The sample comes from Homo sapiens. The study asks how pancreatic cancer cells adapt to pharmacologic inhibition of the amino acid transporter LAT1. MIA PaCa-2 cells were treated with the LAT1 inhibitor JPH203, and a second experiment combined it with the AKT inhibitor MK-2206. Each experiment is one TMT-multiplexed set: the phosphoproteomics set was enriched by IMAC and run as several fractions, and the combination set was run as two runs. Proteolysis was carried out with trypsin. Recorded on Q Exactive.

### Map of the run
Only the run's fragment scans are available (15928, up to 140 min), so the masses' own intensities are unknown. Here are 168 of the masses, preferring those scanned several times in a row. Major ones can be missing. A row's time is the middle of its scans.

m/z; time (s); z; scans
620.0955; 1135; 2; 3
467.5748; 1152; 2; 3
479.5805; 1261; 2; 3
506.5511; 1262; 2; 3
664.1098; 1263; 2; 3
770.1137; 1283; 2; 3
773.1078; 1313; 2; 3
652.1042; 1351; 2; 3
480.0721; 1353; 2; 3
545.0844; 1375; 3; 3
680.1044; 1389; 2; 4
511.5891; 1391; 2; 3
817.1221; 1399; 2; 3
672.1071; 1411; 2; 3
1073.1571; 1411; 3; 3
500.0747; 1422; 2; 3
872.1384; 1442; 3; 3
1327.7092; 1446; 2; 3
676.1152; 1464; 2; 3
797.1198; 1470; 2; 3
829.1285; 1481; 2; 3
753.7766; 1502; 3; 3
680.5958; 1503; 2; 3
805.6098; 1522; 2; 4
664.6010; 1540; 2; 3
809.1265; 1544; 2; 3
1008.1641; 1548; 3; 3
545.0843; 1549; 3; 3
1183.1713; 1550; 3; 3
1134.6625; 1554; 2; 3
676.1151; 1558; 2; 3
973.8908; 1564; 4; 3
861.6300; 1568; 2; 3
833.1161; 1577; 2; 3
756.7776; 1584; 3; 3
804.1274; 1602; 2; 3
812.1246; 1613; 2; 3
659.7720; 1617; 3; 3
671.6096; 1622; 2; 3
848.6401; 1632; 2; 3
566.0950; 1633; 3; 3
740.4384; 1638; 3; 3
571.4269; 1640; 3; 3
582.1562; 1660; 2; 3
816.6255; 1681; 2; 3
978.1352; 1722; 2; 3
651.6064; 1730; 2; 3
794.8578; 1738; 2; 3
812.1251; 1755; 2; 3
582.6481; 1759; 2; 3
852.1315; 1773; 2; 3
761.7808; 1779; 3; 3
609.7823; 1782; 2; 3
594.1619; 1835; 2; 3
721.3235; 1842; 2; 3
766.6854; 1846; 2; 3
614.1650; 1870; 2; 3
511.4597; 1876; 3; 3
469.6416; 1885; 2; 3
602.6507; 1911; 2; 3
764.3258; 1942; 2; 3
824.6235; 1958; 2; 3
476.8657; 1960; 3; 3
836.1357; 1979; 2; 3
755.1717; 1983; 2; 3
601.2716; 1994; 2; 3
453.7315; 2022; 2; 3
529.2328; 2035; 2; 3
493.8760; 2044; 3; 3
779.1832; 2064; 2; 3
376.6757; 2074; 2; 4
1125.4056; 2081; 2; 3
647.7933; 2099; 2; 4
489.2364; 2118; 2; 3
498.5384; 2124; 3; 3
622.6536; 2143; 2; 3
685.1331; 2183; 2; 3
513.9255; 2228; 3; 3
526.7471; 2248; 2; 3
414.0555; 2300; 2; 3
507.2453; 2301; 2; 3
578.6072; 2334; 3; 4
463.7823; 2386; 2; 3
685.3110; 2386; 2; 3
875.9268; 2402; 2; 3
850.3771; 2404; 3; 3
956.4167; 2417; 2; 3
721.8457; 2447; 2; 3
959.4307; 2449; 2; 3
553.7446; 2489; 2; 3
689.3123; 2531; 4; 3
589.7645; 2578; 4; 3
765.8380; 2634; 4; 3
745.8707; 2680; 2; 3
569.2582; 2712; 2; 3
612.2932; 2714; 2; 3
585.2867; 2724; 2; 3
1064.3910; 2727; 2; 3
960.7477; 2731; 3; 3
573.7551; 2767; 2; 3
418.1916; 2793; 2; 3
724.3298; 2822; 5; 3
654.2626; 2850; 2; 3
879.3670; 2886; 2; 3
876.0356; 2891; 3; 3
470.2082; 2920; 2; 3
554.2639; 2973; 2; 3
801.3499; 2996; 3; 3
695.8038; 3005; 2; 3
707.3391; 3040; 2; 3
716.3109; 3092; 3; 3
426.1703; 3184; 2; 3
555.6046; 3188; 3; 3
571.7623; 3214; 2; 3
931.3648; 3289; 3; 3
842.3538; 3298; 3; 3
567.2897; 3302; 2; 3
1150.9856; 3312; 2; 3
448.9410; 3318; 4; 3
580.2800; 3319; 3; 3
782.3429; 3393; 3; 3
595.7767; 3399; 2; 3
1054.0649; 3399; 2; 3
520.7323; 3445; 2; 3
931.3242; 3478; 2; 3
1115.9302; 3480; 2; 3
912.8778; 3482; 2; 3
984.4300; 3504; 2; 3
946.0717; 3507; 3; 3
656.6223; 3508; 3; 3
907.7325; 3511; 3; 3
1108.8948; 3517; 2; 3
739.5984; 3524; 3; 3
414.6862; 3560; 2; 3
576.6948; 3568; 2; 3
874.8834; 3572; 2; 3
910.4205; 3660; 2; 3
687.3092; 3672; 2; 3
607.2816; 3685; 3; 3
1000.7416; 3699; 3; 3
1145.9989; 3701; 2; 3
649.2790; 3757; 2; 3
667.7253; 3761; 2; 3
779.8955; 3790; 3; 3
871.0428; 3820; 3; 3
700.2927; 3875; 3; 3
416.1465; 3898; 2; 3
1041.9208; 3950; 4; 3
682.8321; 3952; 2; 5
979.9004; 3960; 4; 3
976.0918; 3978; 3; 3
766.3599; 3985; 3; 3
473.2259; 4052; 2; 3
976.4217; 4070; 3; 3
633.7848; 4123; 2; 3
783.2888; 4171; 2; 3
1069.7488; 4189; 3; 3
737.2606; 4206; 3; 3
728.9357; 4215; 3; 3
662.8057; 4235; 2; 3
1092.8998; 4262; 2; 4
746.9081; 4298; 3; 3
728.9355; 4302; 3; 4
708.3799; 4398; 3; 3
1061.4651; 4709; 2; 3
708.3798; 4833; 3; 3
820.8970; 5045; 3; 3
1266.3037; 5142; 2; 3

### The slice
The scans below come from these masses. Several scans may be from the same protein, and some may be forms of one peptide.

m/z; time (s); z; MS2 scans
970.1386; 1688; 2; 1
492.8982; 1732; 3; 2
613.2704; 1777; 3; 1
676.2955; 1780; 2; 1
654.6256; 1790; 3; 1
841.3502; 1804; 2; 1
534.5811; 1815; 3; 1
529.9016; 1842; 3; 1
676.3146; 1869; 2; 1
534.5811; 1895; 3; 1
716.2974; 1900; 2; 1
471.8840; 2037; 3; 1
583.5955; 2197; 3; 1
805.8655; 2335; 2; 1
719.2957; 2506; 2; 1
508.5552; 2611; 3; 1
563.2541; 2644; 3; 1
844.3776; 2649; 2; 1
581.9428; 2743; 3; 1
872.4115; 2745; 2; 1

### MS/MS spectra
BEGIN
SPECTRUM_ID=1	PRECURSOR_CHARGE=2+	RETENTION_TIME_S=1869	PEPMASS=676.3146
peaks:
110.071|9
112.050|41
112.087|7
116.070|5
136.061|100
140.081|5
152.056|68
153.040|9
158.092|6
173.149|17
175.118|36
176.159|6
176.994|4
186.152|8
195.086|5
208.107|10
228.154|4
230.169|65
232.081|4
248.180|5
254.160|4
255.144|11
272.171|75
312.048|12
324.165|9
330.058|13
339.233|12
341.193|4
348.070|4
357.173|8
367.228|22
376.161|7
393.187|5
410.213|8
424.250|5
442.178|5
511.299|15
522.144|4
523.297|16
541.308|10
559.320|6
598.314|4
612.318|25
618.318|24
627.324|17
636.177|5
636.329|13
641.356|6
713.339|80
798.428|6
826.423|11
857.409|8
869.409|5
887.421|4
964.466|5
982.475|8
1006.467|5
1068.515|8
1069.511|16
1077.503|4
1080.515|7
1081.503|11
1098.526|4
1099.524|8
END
Matched peaks:
* 175.12 = y1 +R
* 272.17 = y2 +P
* 367.23 = b1 +(tmt)-H
* 424.25 = b2 +G
* 598.31 = b4 +SS
* 713.34 = b5 +D
* 357.17 = b5++
* 826.42 = b6 +I
* 158.09 = y1-NH3
* 254.16 = y2-H2O
* 255.14 = y2-NH3
* 341.19 = y3-H3PO4
* 541.31 = y5-H3PO4
* 887.42 = y9-H3PO4
* 982.48 = b8-H3PO4
* 339.23 = a1
* 798.43 = a6
* 627.32 = precursor-H3PO4++
* 110.07 = imm H
* 112.09 = imm R-NH3
* 230.17 = intact tag
Possible peptides:
#1 (tmt)-HGSSDISS(ph)PR | 98%

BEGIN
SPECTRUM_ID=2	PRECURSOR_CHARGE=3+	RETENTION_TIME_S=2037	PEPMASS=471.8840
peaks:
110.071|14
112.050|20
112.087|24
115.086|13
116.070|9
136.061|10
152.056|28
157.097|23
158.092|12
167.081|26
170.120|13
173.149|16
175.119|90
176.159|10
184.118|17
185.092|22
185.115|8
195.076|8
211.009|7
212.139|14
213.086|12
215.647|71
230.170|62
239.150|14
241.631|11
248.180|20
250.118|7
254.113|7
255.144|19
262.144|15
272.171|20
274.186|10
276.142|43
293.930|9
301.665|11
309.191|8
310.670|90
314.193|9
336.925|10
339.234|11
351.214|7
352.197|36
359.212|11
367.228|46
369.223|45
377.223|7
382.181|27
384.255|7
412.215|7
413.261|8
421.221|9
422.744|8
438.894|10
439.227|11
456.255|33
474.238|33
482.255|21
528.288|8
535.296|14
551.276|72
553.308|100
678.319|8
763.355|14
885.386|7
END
Matched peaks:
* 175.12 = y1 +R
* 272.17 = y2 +P
* 369.22 = y3 +P
* 185.12 = y3++
* 456.26 = y4 +S
* 553.31 = y5 +P
* 367.23 = b1 +(tmt)-H
* 184.12 = b1++
* 482.26 = b2 +D
* 241.63 = b2++
* 158.09 = y1-NH3
* 255.14 = y2-NH3
* 351.21 = y3-H2O
* 352.20 = y3-NH3
* 535.30 = y5-H2O
* 551.28 = b3-H3PO4
* 276.14 = b3-H3PO4++
* 763.36 = b5-H3PO4
* 382.18 = b5-H3PO4++
* 339.23 = a1
* 439.23 = precursor-H3PO4+++
* 157.10 = int PS-CO
* 167.08 = int PS-H2O
* 185.09 = int PS
* 213.09 = int PD
* 110.07 = imm H
* 112.09 = imm R-NH3
* 230.17 = intact tag
Possible peptides:
#1 (tmt)-HDS(ph)PDPSPPR | 99%

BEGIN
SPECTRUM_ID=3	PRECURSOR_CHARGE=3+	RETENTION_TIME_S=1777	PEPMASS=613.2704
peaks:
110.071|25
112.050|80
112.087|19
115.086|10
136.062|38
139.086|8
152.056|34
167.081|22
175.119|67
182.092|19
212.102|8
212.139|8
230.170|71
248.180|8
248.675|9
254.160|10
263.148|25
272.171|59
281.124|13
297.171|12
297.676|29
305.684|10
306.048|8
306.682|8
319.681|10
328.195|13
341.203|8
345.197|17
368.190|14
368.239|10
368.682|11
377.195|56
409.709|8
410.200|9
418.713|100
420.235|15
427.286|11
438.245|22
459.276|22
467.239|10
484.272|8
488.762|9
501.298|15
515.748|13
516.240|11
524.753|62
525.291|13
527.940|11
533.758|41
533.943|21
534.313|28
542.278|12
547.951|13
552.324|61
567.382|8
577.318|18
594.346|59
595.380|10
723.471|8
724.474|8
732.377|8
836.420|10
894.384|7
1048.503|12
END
Matched peaks:
* 175.12 = y1 +R
* 345.20 = b1 +(tmt)-D
* 501.30 = b2 +R
* 319.68 = b3++ +H
* 377.20 = b4++ +D
* 594.35 = y5-H3PO4
* 297.68 = y5-H3PO4++
* 484.27 = b2-NH3
* 368.19 = b4-H2O++
* 368.68 = b4-NH3++
* 836.42 = b5-H3PO4
* 418.71 = b5-H3PO4++
* 467.24 = b6-H3PO4++
* 1048.50 = b7-H3PO4
* 524.75 = b7-H3PO4++
* 110.07 = imm H
* 112.09 = imm R-NH3
* 230.17 = intact tag
Possible peptides:
#1 (tmt)-DRHDT(ph)PDPS(ph)PRR | 95%

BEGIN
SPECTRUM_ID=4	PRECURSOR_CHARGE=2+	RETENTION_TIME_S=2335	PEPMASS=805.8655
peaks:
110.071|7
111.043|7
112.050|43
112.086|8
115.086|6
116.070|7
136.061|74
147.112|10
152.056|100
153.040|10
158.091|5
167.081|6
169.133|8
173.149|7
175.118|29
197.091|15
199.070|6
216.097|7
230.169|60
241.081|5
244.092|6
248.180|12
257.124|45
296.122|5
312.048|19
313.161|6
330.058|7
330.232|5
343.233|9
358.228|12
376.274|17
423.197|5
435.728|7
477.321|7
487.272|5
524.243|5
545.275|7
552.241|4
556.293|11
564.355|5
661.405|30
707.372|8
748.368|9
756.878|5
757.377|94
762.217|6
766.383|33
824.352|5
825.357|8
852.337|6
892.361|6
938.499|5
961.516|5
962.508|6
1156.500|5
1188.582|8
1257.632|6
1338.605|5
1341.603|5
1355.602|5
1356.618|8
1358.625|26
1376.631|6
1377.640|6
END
Matched peaks: none
Possible peptides: no confident match

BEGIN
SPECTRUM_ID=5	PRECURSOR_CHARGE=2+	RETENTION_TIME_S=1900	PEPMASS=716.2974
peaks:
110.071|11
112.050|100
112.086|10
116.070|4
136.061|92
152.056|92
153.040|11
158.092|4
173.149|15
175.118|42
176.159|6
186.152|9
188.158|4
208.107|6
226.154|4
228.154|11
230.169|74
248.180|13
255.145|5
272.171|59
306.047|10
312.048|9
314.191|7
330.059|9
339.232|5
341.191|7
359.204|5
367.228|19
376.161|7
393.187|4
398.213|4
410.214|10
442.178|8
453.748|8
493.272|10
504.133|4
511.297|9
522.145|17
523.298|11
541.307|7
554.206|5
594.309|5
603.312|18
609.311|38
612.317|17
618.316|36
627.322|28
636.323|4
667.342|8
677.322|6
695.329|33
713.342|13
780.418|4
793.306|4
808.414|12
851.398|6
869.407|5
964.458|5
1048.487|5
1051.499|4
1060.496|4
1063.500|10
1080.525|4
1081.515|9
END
Against scan 1, this peptide measures about 79.97 Da heavier. The peaks in common include that scan's b1, y1 and y2. Shifted by that mass: that scan's b5 to 793.31.
Matched peaks:
* 175.12 = y1 +R
* 272.17 = y2 +P
* 367.23 = b1 +(tmt)-H
* 793.31 = b5
* 158.09 = y1-NH3
* 255.15 = y2-NH3
* 341.19 = y3-H3PO4
* 541.31 = y5-H3PO4
* 493.27 = b3-H3PO4
* 695.33 = b5-H3PO4
* 808.41 = b6-H3PO4
* 339.23 = a1
* 110.07 = imm H
* 112.09 = imm R-NH3
* 230.17 = intact tag
Possible peptides:
#1 (tmt)-HGS(ph)SDISS(ph)PR | 55%
#2 (tmt)-HGS(ph)SDIS(ph)SPR | 20%
#3 (tmt)-HGSS(ph)DISS(ph)PR | 15%
Same sequence; the site is what is uncertain.

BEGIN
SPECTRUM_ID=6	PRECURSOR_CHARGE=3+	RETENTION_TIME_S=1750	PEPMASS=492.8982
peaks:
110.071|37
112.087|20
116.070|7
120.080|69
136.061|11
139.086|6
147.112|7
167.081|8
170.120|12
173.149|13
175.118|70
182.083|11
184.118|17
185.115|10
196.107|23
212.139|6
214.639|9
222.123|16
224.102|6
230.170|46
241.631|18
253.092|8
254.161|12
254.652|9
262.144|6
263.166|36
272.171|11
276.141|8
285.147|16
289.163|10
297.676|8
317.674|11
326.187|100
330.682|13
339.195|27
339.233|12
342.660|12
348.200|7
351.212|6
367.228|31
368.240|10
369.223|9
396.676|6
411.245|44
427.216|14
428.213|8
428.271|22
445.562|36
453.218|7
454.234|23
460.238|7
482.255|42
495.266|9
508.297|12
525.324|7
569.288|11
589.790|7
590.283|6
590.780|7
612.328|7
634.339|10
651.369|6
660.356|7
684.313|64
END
Matched peaks:
* 175.12 = y1 +R
* 428.27 = y3 +PR
* 214.64 = y3++
* 525.32 = y4 +P
* 263.17 = y4++
* 367.23 = b1 +(tmt)-H
* 184.12 = b1++
* 482.26 = b2 +D
* 241.63 = b2++
* 569.29 = b3 +S
* 285.15 = b3++
* 684.31 = b4 +D
* 342.66 = b4++
* 411.25 = y3-NH3
* 508.30 = y4-NH3
* 254.65 = y4-NH3++
* 297.68 = y5-H3PO4++
* 348.20 = y6-H3PO4++
* 276.14 = b3-H2O++
* 339.23 = a1
* 460.24 = precursor-H3PO4+++
* 254.16 = int PR
* 351.21 = int PPR
* 110.07 = imm H
* 112.09 = imm R-NH3
* 230.17 = intact tag
Possible peptides:
#1 (tmt)-HDSDTS(ph)PPRR | 90%
#2 (tmt)-HDSDT(ph)SPPRR | 5%
Same sequence; the site is what is uncertain.

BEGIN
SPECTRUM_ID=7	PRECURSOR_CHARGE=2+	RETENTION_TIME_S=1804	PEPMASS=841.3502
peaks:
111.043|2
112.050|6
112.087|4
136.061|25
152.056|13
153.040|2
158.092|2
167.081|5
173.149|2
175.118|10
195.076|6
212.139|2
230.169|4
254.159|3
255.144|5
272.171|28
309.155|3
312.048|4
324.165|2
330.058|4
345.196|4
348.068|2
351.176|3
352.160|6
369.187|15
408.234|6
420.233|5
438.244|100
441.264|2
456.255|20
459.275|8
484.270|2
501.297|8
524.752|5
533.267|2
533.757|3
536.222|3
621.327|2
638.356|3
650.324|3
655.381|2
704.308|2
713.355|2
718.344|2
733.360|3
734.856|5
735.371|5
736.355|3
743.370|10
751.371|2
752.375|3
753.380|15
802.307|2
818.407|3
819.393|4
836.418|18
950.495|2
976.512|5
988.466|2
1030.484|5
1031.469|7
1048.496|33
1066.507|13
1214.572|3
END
Relative to scan 3, this peptide measures about 156.10 Da lighter. Shared peaks include that scan's b1, b2 and y1.
Matched peaks:
* 175.12 = y1 +R
* 272.17 = y2 +P
* 536.22 = y4 +PS(ph)
* 345.20 = b1 +(tmt)-D
* 501.30 = b2 +R
* 638.36 = b3 +H
* 753.38 = b4 +D
* 158.09 = y1-NH3
* 254.16 = y2-H2O
* 255.14 = y2-NH3
* 438.24 = y4-H3PO4
* 650.32 = y6-H3PO4
* 484.27 = b2-NH3
* 621.33 = b3-NH3
* 735.37 = b4-H2O
* 736.36 = b4-NH3
* 836.42 = b5-H3PO4
* 1048.50 = b7-H3PO4
* 524.75 = b7-H3PO4++
* 112.09 = imm R-NH3
* 230.17 = intact tag
Possible peptides:
#1 (tmt)-DRHDT(ph)PDPS(ph)PR | 99%

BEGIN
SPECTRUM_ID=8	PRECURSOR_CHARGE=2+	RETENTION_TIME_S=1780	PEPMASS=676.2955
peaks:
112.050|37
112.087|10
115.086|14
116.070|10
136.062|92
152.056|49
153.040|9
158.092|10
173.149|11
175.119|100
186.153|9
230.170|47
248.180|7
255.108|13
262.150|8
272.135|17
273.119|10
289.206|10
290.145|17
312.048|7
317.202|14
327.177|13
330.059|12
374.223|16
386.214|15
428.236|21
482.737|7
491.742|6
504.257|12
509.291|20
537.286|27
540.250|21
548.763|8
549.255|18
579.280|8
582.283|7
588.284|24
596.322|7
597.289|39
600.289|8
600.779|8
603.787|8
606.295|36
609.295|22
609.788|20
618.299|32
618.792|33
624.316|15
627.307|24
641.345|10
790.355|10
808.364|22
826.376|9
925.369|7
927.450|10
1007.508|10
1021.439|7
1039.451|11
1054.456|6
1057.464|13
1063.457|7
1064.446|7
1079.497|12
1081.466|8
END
Matched peaks:
* 175.12 = y1 +R
* 290.15 = y2 +D
* 317.20 = b1 +(tmt)-S
* 374.22 = b2 +G
* 537.29 = b3 +Y
* 624.32 = b4 +S
* 158.09 = y1-NH3
* 272.14 = y2-H2O
* 273.12 = y2-NH3
* 428.24 = y3-H2O
* 808.36 = b6-H3PO4
* 482.74 = b7-H3PO4++
* 1079.50 = b8-H3PO4
* 540.25 = b8-H3PO4++
* 289.21 = a1
* 509.29 = a3
* 596.32 = a4
* 627.31 = precursor-H3PO4++
* 112.09 = imm R-NH3
* 230.17 = intact tag
Possible peptides:
#1 (tmt)-SGYSS(ph)DRDR | 95%

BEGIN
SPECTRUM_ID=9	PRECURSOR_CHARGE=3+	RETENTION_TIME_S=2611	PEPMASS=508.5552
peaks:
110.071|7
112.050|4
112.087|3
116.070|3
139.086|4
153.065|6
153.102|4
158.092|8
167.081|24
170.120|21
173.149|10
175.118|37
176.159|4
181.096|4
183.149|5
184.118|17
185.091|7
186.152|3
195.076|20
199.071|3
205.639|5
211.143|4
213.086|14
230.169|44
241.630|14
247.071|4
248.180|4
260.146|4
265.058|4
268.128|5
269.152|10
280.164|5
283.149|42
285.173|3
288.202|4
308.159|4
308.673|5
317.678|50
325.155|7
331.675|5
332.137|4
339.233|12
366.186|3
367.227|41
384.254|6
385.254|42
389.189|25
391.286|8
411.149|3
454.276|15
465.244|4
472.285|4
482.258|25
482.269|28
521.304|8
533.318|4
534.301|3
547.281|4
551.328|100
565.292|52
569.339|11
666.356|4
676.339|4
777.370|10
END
Matched peaks:
* 175.12 = y1 +R
* 288.20 = y2 +L
* 385.25 = y3 +P
* 325.16 = y5++ +PS(ph)
* 367.23 = b1 +(tmt)-H
* 184.12 = b1++
* 482.26 = b2 +D
* 241.63 = b2++
* 332.14 = b3++ +T(ph)
* 158.09 = y1-NH3
* 454.28 = y4-H3PO4
* 551.33 = y5-H3PO4
* 666.36 = y6-H3PO4
* 565.29 = b3-H3PO4
* 283.15 = b3-H3PO4++
* 331.68 = b4-H3PO4++
* 777.37 = b5-H3PO4
* 389.19 = b5-H3PO4++
* 339.23 = a1
* 183.15 = int PL-CO
* 185.09 = int PD-CO
* 211.14 = int PL
* 213.09 = int PD
* 265.06 = int PS(ph)
* 110.07 = imm H
* 112.09 = imm R-NH3
* 230.17 = intact tag
Possible peptides:
#1 (tmt)-HDT(ph)PDPS(ph)PLR | 99%

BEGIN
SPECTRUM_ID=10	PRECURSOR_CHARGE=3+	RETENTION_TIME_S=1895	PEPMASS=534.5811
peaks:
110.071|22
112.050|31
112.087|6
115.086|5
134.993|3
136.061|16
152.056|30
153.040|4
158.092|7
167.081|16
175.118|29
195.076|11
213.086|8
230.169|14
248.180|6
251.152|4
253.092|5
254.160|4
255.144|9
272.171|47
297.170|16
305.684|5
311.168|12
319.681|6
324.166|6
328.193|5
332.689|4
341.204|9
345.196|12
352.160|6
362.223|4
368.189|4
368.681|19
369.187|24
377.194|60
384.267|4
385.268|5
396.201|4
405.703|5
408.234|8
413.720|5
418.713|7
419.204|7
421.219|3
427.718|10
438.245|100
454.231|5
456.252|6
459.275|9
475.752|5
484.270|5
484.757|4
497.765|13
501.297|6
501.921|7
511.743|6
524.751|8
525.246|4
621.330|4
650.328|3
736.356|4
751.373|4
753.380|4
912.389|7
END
Against scan 7, this peptide measures about 79.96 Da lighter. The peaks in common include scan 7's b1, b2, b4, y1 and y2.
Matched peaks:
* 175.12 = y1 +R
* 272.17 = y2 +P
* 345.20 = b1 +(tmt)-D
* 501.30 = b2 +R
* 251.15 = b2++
* 319.68 = b3++ +H
* 753.38 = b4 +D
* 377.19 = b4++
* 427.72 = b5++ +T
* 158.09 = y1-NH3
* 254.16 = y2-H2O
* 255.14 = y2-NH3
* 438.25 = y4-H3PO4
* 650.33 = y6-H3PO4
* 751.37 = y7-H3PO4
* 484.27 = b2-NH3
* 621.33 = b3-NH3
* 311.17 = b3-NH3++
* 736.36 = b4-NH3
* 368.19 = b4-H2O++
* 368.68 = b4-NH3++
* 418.71 = b5-H2O++
* 419.20 = b5-NH3++
* 524.75 = b7-H2O++
* 525.25 = b7-NH3++
* 501.92 = precursor-H3PO4+++
* 213.09 = int PD
* 253.09 = int HD
* 110.07 = imm H
* 112.09 = imm R-NH3
* 230.17 = intact tag
Possible peptides:
#1 (tmt)-DRHDTPDPS(ph)PR | 80%
#2 (tmt)-DRHDT(ph)PDPSPR | 20%
Same sequence; the site is what is uncertain.

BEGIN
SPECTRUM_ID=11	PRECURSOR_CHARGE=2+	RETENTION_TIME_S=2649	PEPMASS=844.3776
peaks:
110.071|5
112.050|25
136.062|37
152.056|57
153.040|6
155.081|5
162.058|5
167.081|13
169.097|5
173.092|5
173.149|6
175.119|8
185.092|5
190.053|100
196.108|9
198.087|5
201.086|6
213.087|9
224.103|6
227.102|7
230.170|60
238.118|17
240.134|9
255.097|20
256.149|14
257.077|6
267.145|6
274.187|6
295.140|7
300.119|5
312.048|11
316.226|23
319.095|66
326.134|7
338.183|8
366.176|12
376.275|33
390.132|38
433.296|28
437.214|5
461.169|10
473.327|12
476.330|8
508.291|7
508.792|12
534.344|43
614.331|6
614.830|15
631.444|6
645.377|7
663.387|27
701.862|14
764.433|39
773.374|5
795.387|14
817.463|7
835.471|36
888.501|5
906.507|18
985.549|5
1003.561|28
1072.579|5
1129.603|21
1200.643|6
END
Matched peaks:
* 376.28 = y1 +K(tmt)
* 433.30 = y2 +G
* 534.34 = y3 +T
* 663.39 = y4 +E
* 764.43 = y5 +T
* 835.47 = y6 +A
* 906.51 = y7 +A
* 1003.56 = y8 +P
* 190.05 = b1 +(ac)-M(ox)
* 319.10 = b2 +E
* 390.13 = b3 +A
* 461.17 = b4 +A
* 645.38 = y4-H2O
* 817.46 = y6-H2O
* 888.50 = y7-H2O
* 985.55 = y8-H2O
* 1072.58 = y9-H3PO4
* 1129.60 = y10-H3PO4
* 1200.64 = y11-H3PO4
* 255.10 = b2-CH4SO
* 326.13 = b3-CH4SO
* 162.06 = a1
* 795.39 = precursor-H3PO4++
* 155.08 = int AT-H2O
* 169.10 = int PA
* 173.09 = int AT
* 201.09 = int EA
* 240.13 = int PAA
* 230.17 = intact tag
Possible peptides:
#1 (ac)-M(ox)EAAGS(ph)PAATETGK(tmt) | 99%

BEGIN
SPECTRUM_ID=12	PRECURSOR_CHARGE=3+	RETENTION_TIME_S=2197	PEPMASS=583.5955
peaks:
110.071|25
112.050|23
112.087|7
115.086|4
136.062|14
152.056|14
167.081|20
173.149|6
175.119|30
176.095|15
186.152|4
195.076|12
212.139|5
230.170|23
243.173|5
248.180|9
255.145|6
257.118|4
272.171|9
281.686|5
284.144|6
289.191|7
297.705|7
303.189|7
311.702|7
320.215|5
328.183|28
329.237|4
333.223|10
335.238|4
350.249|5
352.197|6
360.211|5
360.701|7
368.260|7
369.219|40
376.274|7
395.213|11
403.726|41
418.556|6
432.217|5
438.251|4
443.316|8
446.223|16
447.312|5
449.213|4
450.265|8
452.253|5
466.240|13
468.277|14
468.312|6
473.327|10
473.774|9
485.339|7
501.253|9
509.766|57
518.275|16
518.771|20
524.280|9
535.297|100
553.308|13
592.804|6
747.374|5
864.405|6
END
Matched peaks:
* 175.12 = y1 +R
* 272.17 = y2 +P
* 329.24 = b1 +(tmt)-V
* 485.34 = b2 +R
* 243.17 = b2++
* 311.70 = b3++ +H
* 255.15 = y2-NH3
* 352.20 = y3-NH3
* 535.30 = y5-H3PO4
* 747.37 = y7-H3PO4
* 468.31 = b2-NH3
* 303.19 = b3-NH3++
* 360.21 = b4-H2O++
* 360.70 = b4-NH3++
* 403.73 = b5-H3PO4++
* 452.25 = b6-H3PO4++
* 509.77 = b7-H3PO4++
* 110.07 = imm H
* 112.09 = imm R-NH3
* 230.17 = intact tag
Possible peptides:
#1 (tmt)-VRHDS(ph)PDPS(ph)PPR | 99%

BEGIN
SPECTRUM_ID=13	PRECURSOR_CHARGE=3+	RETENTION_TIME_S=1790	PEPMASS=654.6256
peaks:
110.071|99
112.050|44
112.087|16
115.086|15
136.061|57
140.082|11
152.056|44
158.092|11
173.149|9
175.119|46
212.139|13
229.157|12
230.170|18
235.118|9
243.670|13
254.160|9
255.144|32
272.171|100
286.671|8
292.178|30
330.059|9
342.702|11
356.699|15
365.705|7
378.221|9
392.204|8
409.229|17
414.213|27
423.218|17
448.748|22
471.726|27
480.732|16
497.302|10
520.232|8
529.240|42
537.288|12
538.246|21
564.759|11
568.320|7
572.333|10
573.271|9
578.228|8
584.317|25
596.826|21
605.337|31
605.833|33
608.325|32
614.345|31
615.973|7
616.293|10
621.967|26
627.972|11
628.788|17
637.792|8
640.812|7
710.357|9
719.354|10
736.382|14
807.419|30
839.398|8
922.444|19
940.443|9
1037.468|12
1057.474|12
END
Matched peaks:
* 175.12 = y1 +R
* 272.17 = y2 +P
* 409.23 = y3 +H
* 537.29 = y4 +Q
* 608.33 = y5 +A
* 736.38 = y6 +Q
* 807.42 = y7 +A
* 922.44 = y8 +D
* 1037.47 = y9 +D
* 229.16 = b2++ +(tmt)-AR
* 578.23 = b8++
* 158.09 = y1-NH3
* 254.16 = y2-H2O
* 255.14 = y2-NH3
* 392.20 = y3-NH3
* 719.35 = y6-NH3
* 497.30 = b3-NH3
* 292.18 = b4-H3PO4++
* 356.70 = b5-H3PO4++
* 414.21 = b6-H3PO4++
* 471.73 = b7-H3PO4++
* 1057.47 = b8-H3PO4
* 529.24 = b8-H3PO4++
* 564.76 = b9-H3PO4++
* 628.79 = b10-H3PO4++
* 621.97 = precursor-H3PO4+++
* 235.12 = int HP
* 110.07 = imm H
* 112.09 = imm R-NH3
* 230.17 = intact tag
Possible peptides:
#1 (tmt)-ARGS(ph)EDDDAQAQHPR | 99%

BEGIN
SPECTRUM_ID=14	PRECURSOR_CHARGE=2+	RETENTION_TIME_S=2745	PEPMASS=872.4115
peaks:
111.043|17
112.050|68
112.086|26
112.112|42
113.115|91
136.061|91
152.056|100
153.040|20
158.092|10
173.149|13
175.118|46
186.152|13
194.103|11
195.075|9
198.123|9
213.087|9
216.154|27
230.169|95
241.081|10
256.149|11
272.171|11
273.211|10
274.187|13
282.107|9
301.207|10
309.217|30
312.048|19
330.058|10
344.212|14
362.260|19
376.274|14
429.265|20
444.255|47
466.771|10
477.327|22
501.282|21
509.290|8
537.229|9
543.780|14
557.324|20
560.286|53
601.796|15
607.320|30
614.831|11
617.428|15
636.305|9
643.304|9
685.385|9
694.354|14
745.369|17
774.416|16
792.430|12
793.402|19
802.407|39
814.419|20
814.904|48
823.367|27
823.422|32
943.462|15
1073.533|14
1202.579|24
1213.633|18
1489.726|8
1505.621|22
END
Matched peaks:
* 175.12 = y1 +R
* 344.21 = b1 +(tmt)-N
* 560.29 = b3 +TD
* 802.41 = b5 +LE
* 1202.58 = b8 +RED
* 601.80 = b8++
* 158.09 = y1-NH3
* 444.26 = y4-H3PO4
* 543.78 = y9-H3PO4++
* 636.31 = b9-H3PO4++
* 774.42 = a5
* 823.42 = precursor-H3PO4++
* 112.09 = imm R-NH3
* 230.17 = intact tag
Possible peptides:
#1 (tmt)-NTDLEREDS(ph)ISR | 90%
#2 (tmt)-NTDLEREDSIS(ph)R | 10%
Same sequence; the site is what is uncertain.

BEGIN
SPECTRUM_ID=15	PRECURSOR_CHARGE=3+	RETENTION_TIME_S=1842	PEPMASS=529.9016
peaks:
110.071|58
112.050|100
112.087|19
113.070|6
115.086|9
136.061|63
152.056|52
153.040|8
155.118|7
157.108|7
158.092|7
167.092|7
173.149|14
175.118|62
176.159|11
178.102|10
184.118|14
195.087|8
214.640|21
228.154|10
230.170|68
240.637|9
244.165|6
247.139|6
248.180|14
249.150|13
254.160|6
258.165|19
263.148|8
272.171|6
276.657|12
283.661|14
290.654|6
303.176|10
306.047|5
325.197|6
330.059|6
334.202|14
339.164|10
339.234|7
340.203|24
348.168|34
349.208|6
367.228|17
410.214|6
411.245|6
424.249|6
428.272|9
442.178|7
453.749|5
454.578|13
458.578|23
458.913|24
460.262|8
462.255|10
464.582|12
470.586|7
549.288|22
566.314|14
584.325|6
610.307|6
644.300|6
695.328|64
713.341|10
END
Compared with scan 1, this peptide measures about 236.07 Da heavier. Recurring here: that scan's b1, b2 and y1.
Matched peaks:
* 175.12 = y1 +R
* 428.27 = y3 +PR
* 214.64 = y3++
* 367.23 = b1 +(tmt)-H
* 184.12 = b1++
* 424.25 = b2 +G
* 157.11 = y1-H2O
* 158.09 = y1-NH3
* 411.25 = y3-NH3
* 249.15 = y4-H3PO4++
* 584.33 = y5-H3PO4
* 349.21 = y6-H3PO4++
* 247.14 = b3-H2O++
* 290.65 = b4-H3PO4++
* 695.33 = b5-H3PO4
* 348.17 = b5-H3PO4++
* 339.23 = a1
* 110.07 = imm H
* 112.09 = imm R-NH3
* 230.17 = intact tag
Possible peptides:
#1 (tmt)-HGSS(ph)DISS(ph)PRR | 50%
#2 (tmt)-HGS(ph)SDISS(ph)PRR | 45%
Same sequence; the site is what is uncertain.

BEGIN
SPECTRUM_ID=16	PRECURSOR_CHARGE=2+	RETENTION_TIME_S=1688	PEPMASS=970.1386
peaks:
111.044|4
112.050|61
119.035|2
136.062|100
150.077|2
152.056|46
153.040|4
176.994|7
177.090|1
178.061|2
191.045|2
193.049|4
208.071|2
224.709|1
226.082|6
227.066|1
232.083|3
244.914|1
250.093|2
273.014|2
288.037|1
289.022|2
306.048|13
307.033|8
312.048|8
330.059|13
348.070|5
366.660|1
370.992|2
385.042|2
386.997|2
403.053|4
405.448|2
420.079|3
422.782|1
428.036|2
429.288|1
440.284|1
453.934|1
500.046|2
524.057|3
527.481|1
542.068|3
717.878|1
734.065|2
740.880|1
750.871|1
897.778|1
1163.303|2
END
Matched peaks: none
Possible peptides: none found

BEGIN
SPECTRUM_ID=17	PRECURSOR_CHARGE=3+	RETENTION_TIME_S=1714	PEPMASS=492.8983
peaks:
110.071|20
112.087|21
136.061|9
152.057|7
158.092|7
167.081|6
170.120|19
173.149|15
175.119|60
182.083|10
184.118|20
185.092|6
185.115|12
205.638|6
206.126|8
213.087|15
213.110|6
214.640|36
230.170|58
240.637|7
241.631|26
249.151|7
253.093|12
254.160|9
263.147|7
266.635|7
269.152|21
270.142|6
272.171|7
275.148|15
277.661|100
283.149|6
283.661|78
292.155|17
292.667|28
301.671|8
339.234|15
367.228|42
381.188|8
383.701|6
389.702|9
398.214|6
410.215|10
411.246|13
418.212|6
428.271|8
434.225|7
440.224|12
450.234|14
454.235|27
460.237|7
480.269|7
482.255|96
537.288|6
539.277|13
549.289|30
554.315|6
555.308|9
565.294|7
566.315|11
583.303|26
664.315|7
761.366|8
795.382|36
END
Matched peaks:
* 175.12 = y1 +R
* 428.27 = y3 +PR
* 214.64 = y3++
* 367.23 = b1 +(tmt)-H
* 184.12 = b1++
* 482.26 = b2 +D
* 241.63 = b2++
* 583.30 = b3 +T
* 292.16 = b3++
* 795.38 = b5 +PD
* 158.09 = y1-NH3
* 411.25 = y3-NH3
* 206.13 = y3-NH3++
* 249.15 = y4-H3PO4++
* 292.67 = y5-H3PO4++
* 565.29 = b3-H2O
* 283.15 = b3-H2O++
* 339.23 = a1
* 555.31 = a3
* 460.24 = precursor-H3PO4+++
* 185.09 = int PD-CO
* 213.09 = int PD
* 254.16 = int PR
* 110.07 = imm H
* 112.09 = imm R-NH3
* 230.17 = intact tag
Possible peptides:
#1 (tmt)-HDTPDSS(ph)PRR | 95%

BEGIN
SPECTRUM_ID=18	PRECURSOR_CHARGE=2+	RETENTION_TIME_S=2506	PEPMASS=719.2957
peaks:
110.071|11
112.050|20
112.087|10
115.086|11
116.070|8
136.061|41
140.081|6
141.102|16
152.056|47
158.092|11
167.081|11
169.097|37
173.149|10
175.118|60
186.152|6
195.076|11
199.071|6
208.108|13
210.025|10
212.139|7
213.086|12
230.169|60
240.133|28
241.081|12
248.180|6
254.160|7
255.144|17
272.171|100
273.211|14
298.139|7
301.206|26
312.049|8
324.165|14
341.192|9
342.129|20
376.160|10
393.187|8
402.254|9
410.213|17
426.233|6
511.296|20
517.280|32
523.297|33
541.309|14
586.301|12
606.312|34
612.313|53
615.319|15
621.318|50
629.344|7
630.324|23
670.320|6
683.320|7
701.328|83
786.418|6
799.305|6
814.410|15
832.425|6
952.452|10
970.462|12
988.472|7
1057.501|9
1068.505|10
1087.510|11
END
Matched peaks:
* 175.12 = y1 +R
* 272.17 = y2 +P
* 301.21 = b1 +(tmt)-A
* 402.25 = b2 +T
* 517.28 = b3 +D
* 799.31 = b5 +S(ph)D
* 158.09 = y1-NH3
* 254.16 = y2-H2O
* 255.14 = y2-NH3
* 341.19 = y3-H3PO4
* 541.31 = y5-H3PO4
* 586.30 = b4-H3PO4
* 701.33 = b5-H3PO4
* 814.41 = b6-H3PO4
* 273.21 = a1
* 112.09 = imm R-NH3
* 230.17 = intact tag
Possible peptides:
#1 (tmt)-ATDS(ph)DLSS(ph)PR | 98%

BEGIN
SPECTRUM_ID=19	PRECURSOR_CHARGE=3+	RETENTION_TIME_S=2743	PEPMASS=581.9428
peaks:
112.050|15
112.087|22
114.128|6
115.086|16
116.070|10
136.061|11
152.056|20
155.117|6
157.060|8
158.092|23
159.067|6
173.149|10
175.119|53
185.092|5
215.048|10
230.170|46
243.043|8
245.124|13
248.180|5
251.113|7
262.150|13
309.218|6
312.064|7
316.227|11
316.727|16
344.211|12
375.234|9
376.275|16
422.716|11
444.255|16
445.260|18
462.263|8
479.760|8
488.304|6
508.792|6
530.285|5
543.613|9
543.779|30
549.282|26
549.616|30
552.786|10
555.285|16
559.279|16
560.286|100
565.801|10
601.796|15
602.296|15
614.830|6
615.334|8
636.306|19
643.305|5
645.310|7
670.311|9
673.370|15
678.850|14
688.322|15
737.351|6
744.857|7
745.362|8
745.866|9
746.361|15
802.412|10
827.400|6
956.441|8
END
Same neutral mass as scan 14, in a different charge state and at about the same time. The peaks in common include scan 14's b1, b3, b5, b8++ and y1.
Matched peaks:
* 175.12 = y1 +R
* 262.15 = y2 +S
* 375.23 = y3 +I
* 344.21 = b1 +(tmt)-N
* 445.26 = b2 +T
* 560.29 = b3 +D
* 673.37 = b4 +L
* 802.41 = b5 +E
* 479.76 = b6++ +R
* 601.80 = b8++ +ED
* 158.09 = y1-NH3
* 245.12 = y2-NH3
* 444.26 = y4-H3PO4
* 559.28 = y5-H3PO4
* 688.32 = y6-H3PO4
* 422.72 = y7-H3PO4++
* 543.78 = y9-H3PO4++
* 636.31 = b9-H3PO4++
* 549.28 = precursor-H3PO4+++
* 112.09 = imm R-NH3
* 230.17 = intact tag
* 549.62 = precursor-H3PO4+++ isotope
* 602.30 = b8++ isotope
Possible peptides:
#1 (tmt)-NTDLEREDS(ph)ISR | 99%

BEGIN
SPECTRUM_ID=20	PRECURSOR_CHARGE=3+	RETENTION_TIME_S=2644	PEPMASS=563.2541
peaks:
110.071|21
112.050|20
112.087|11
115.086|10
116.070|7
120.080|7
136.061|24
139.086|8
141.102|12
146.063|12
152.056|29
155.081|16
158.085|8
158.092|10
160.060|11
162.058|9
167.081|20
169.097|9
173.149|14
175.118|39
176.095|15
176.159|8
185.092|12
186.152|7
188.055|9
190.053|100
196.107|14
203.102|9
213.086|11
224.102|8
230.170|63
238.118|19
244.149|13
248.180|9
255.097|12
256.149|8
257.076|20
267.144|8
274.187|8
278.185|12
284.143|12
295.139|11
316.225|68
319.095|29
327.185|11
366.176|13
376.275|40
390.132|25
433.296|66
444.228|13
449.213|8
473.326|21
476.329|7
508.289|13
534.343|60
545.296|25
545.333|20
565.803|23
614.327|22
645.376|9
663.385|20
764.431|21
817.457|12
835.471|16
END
Same neutral mass as scan 11, in a different charge state and at about the same time. Recurring here: scan 11's b2, b3, y1, y2, y3, y4, y5 and y6.
Matched peaks:
* 376.28 = y1 +K(tmt)
* 433.30 = y2 +G
* 534.34 = y3 +T
* 663.39 = y4 +E
* 764.43 = y5 +T
* 835.47 = y6 +A
* 190.05 = b1 +(ac)-M(ox)
* 319.10 = b2 +E
* 390.13 = b3 +A
* 645.38 = y4-H2O
* 817.46 = y6-H2O
* 255.10 = b2-CH4SO
* 162.06 = a1
* 230.17 = intact tag
Possible peptides:
#1 (ac)-M(ox)EAAGS(ph)PAATETGK(tmt) | 99%

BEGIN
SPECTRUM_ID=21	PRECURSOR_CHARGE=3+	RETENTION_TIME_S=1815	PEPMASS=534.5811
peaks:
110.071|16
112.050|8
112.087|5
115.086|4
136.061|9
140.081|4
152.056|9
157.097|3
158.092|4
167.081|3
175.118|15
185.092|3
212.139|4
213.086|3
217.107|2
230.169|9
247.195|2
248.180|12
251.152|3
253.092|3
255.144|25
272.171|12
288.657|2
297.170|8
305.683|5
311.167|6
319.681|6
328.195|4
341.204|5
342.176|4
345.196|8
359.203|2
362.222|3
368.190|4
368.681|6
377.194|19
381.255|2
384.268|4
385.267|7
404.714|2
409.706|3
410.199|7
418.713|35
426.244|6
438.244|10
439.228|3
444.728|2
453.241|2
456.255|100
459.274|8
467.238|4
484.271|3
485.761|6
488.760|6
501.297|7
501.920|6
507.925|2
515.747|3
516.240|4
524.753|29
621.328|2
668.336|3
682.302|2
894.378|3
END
Against scan 7, the neutral mass is about 79.96 Da lighter. The peaks in common include scan 7's b1, b2, y1 and y2. Shifted by that mass: scan 7's y4 to 456.26.
Matched peaks:
* 175.12 = y1 +R
* 272.17 = y2 +P
* 359.20 = y3 +S
* 456.26 = y4 +P
* 668.34 = y6 +PD
* 345.20 = b1 +(tmt)-D
* 501.30 = b2 +R
* 251.15 = b2++
* 319.68 = b3++ +H
* 377.19 = b4++ +D
* 158.09 = y1-NH3
* 255.14 = y2-NH3
* 342.18 = y3-NH3
* 438.24 = y4-H2O
* 439.23 = y4-NH3
* 484.27 = b2-NH3
* 621.33 = b3-NH3
* 311.17 = b3-NH3++
* 368.19 = b4-H2O++
* 368.68 = b4-NH3++
* 418.71 = b5-H3PO4++
* 467.24 = b6-H3PO4++
* 524.75 = b7-H3PO4++
* 501.92 = precursor-H3PO4+++
* 157.10 = int PS-CO
* 167.08 = int PS-H2O
* 185.09 = int PS
* 213.09 = int PD
* 253.09 = int HD
* 110.07 = imm H
* 112.09 = imm R-NH3
* 230.17 = intact tag
Possible peptides:
#1 (tmt)-DRHDT(ph)PDPSPR | 99%

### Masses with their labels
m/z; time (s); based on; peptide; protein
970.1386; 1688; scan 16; no label; -
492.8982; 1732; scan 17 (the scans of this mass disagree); (tmt)-HDTPDSS(ph)PRR; BUD13
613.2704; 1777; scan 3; (tmt)-DRHDT(ph)PDPS(ph)PRR; BUD13
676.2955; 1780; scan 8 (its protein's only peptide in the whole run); (tmt)-SGYSS(ph)DRDR; DDX5 (rests on one peptide)
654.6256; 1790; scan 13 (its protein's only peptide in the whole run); (tmt)-ARGS(ph)EDDDAQAQHPR; ANKRD11 (rests on one peptide)
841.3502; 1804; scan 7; (tmt)-DRHDT(ph)PDPS(ph)PR; BUD13
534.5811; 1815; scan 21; (tmt)-DRHDT(ph)PDPSPR; BUD13
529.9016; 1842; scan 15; (tmt)-HGSS(ph)DISS(ph)PRR (site uncertain); BUD13
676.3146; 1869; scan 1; (tmt)-HGSSDISS(ph)PR; BUD13
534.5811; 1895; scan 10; (tmt)-DRHDTPDPS(ph)PR (site uncertain); BUD13
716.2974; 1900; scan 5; (tmt)-HGS(ph)SDISS(ph)PR (site uncertain); BUD13
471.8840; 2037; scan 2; (tmt)-HDS(ph)PDPSPPR; BUD13
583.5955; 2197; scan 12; (tmt)-VRHDS(ph)PDPS(ph)PPR; BUD13
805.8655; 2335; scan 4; no label; -
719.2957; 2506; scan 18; (tmt)-ATDS(ph)DLSS(ph)PR; BUD13
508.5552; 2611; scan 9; (tmt)-HDT(ph)PDPS(ph)PLR; BUD13
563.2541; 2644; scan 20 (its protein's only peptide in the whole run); (ac)-M(ox)EAAGS(ph)PAATETGK(tmt); PYM1 (rests on one peptide)
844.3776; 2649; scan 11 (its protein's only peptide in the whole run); (ac)-M(ox)EAAGS(ph)PAATETGK(tmt); PYM1 (rests on one peptide)
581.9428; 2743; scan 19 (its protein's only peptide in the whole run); (tmt)-NTDLEREDS(ph)ISR; BTBD7 (rests on one peptide)
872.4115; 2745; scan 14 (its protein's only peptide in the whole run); (tmt)-NTDLEREDS(ph)ISR (site uncertain); BTBD7 (rests on one peptide)

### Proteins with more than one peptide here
- Scans 1, 2, 3, 5, 6, 7, 9, 10, 12, 15, 17, 18 and 21: 10 peptides of BUD13 homolog (BUD13, Q9BRD0). These scans cover residues 121-130, 143-154, 157-166, 170-179, 195-204, 218-229, 233-243 and 351-360 of its 619 residues.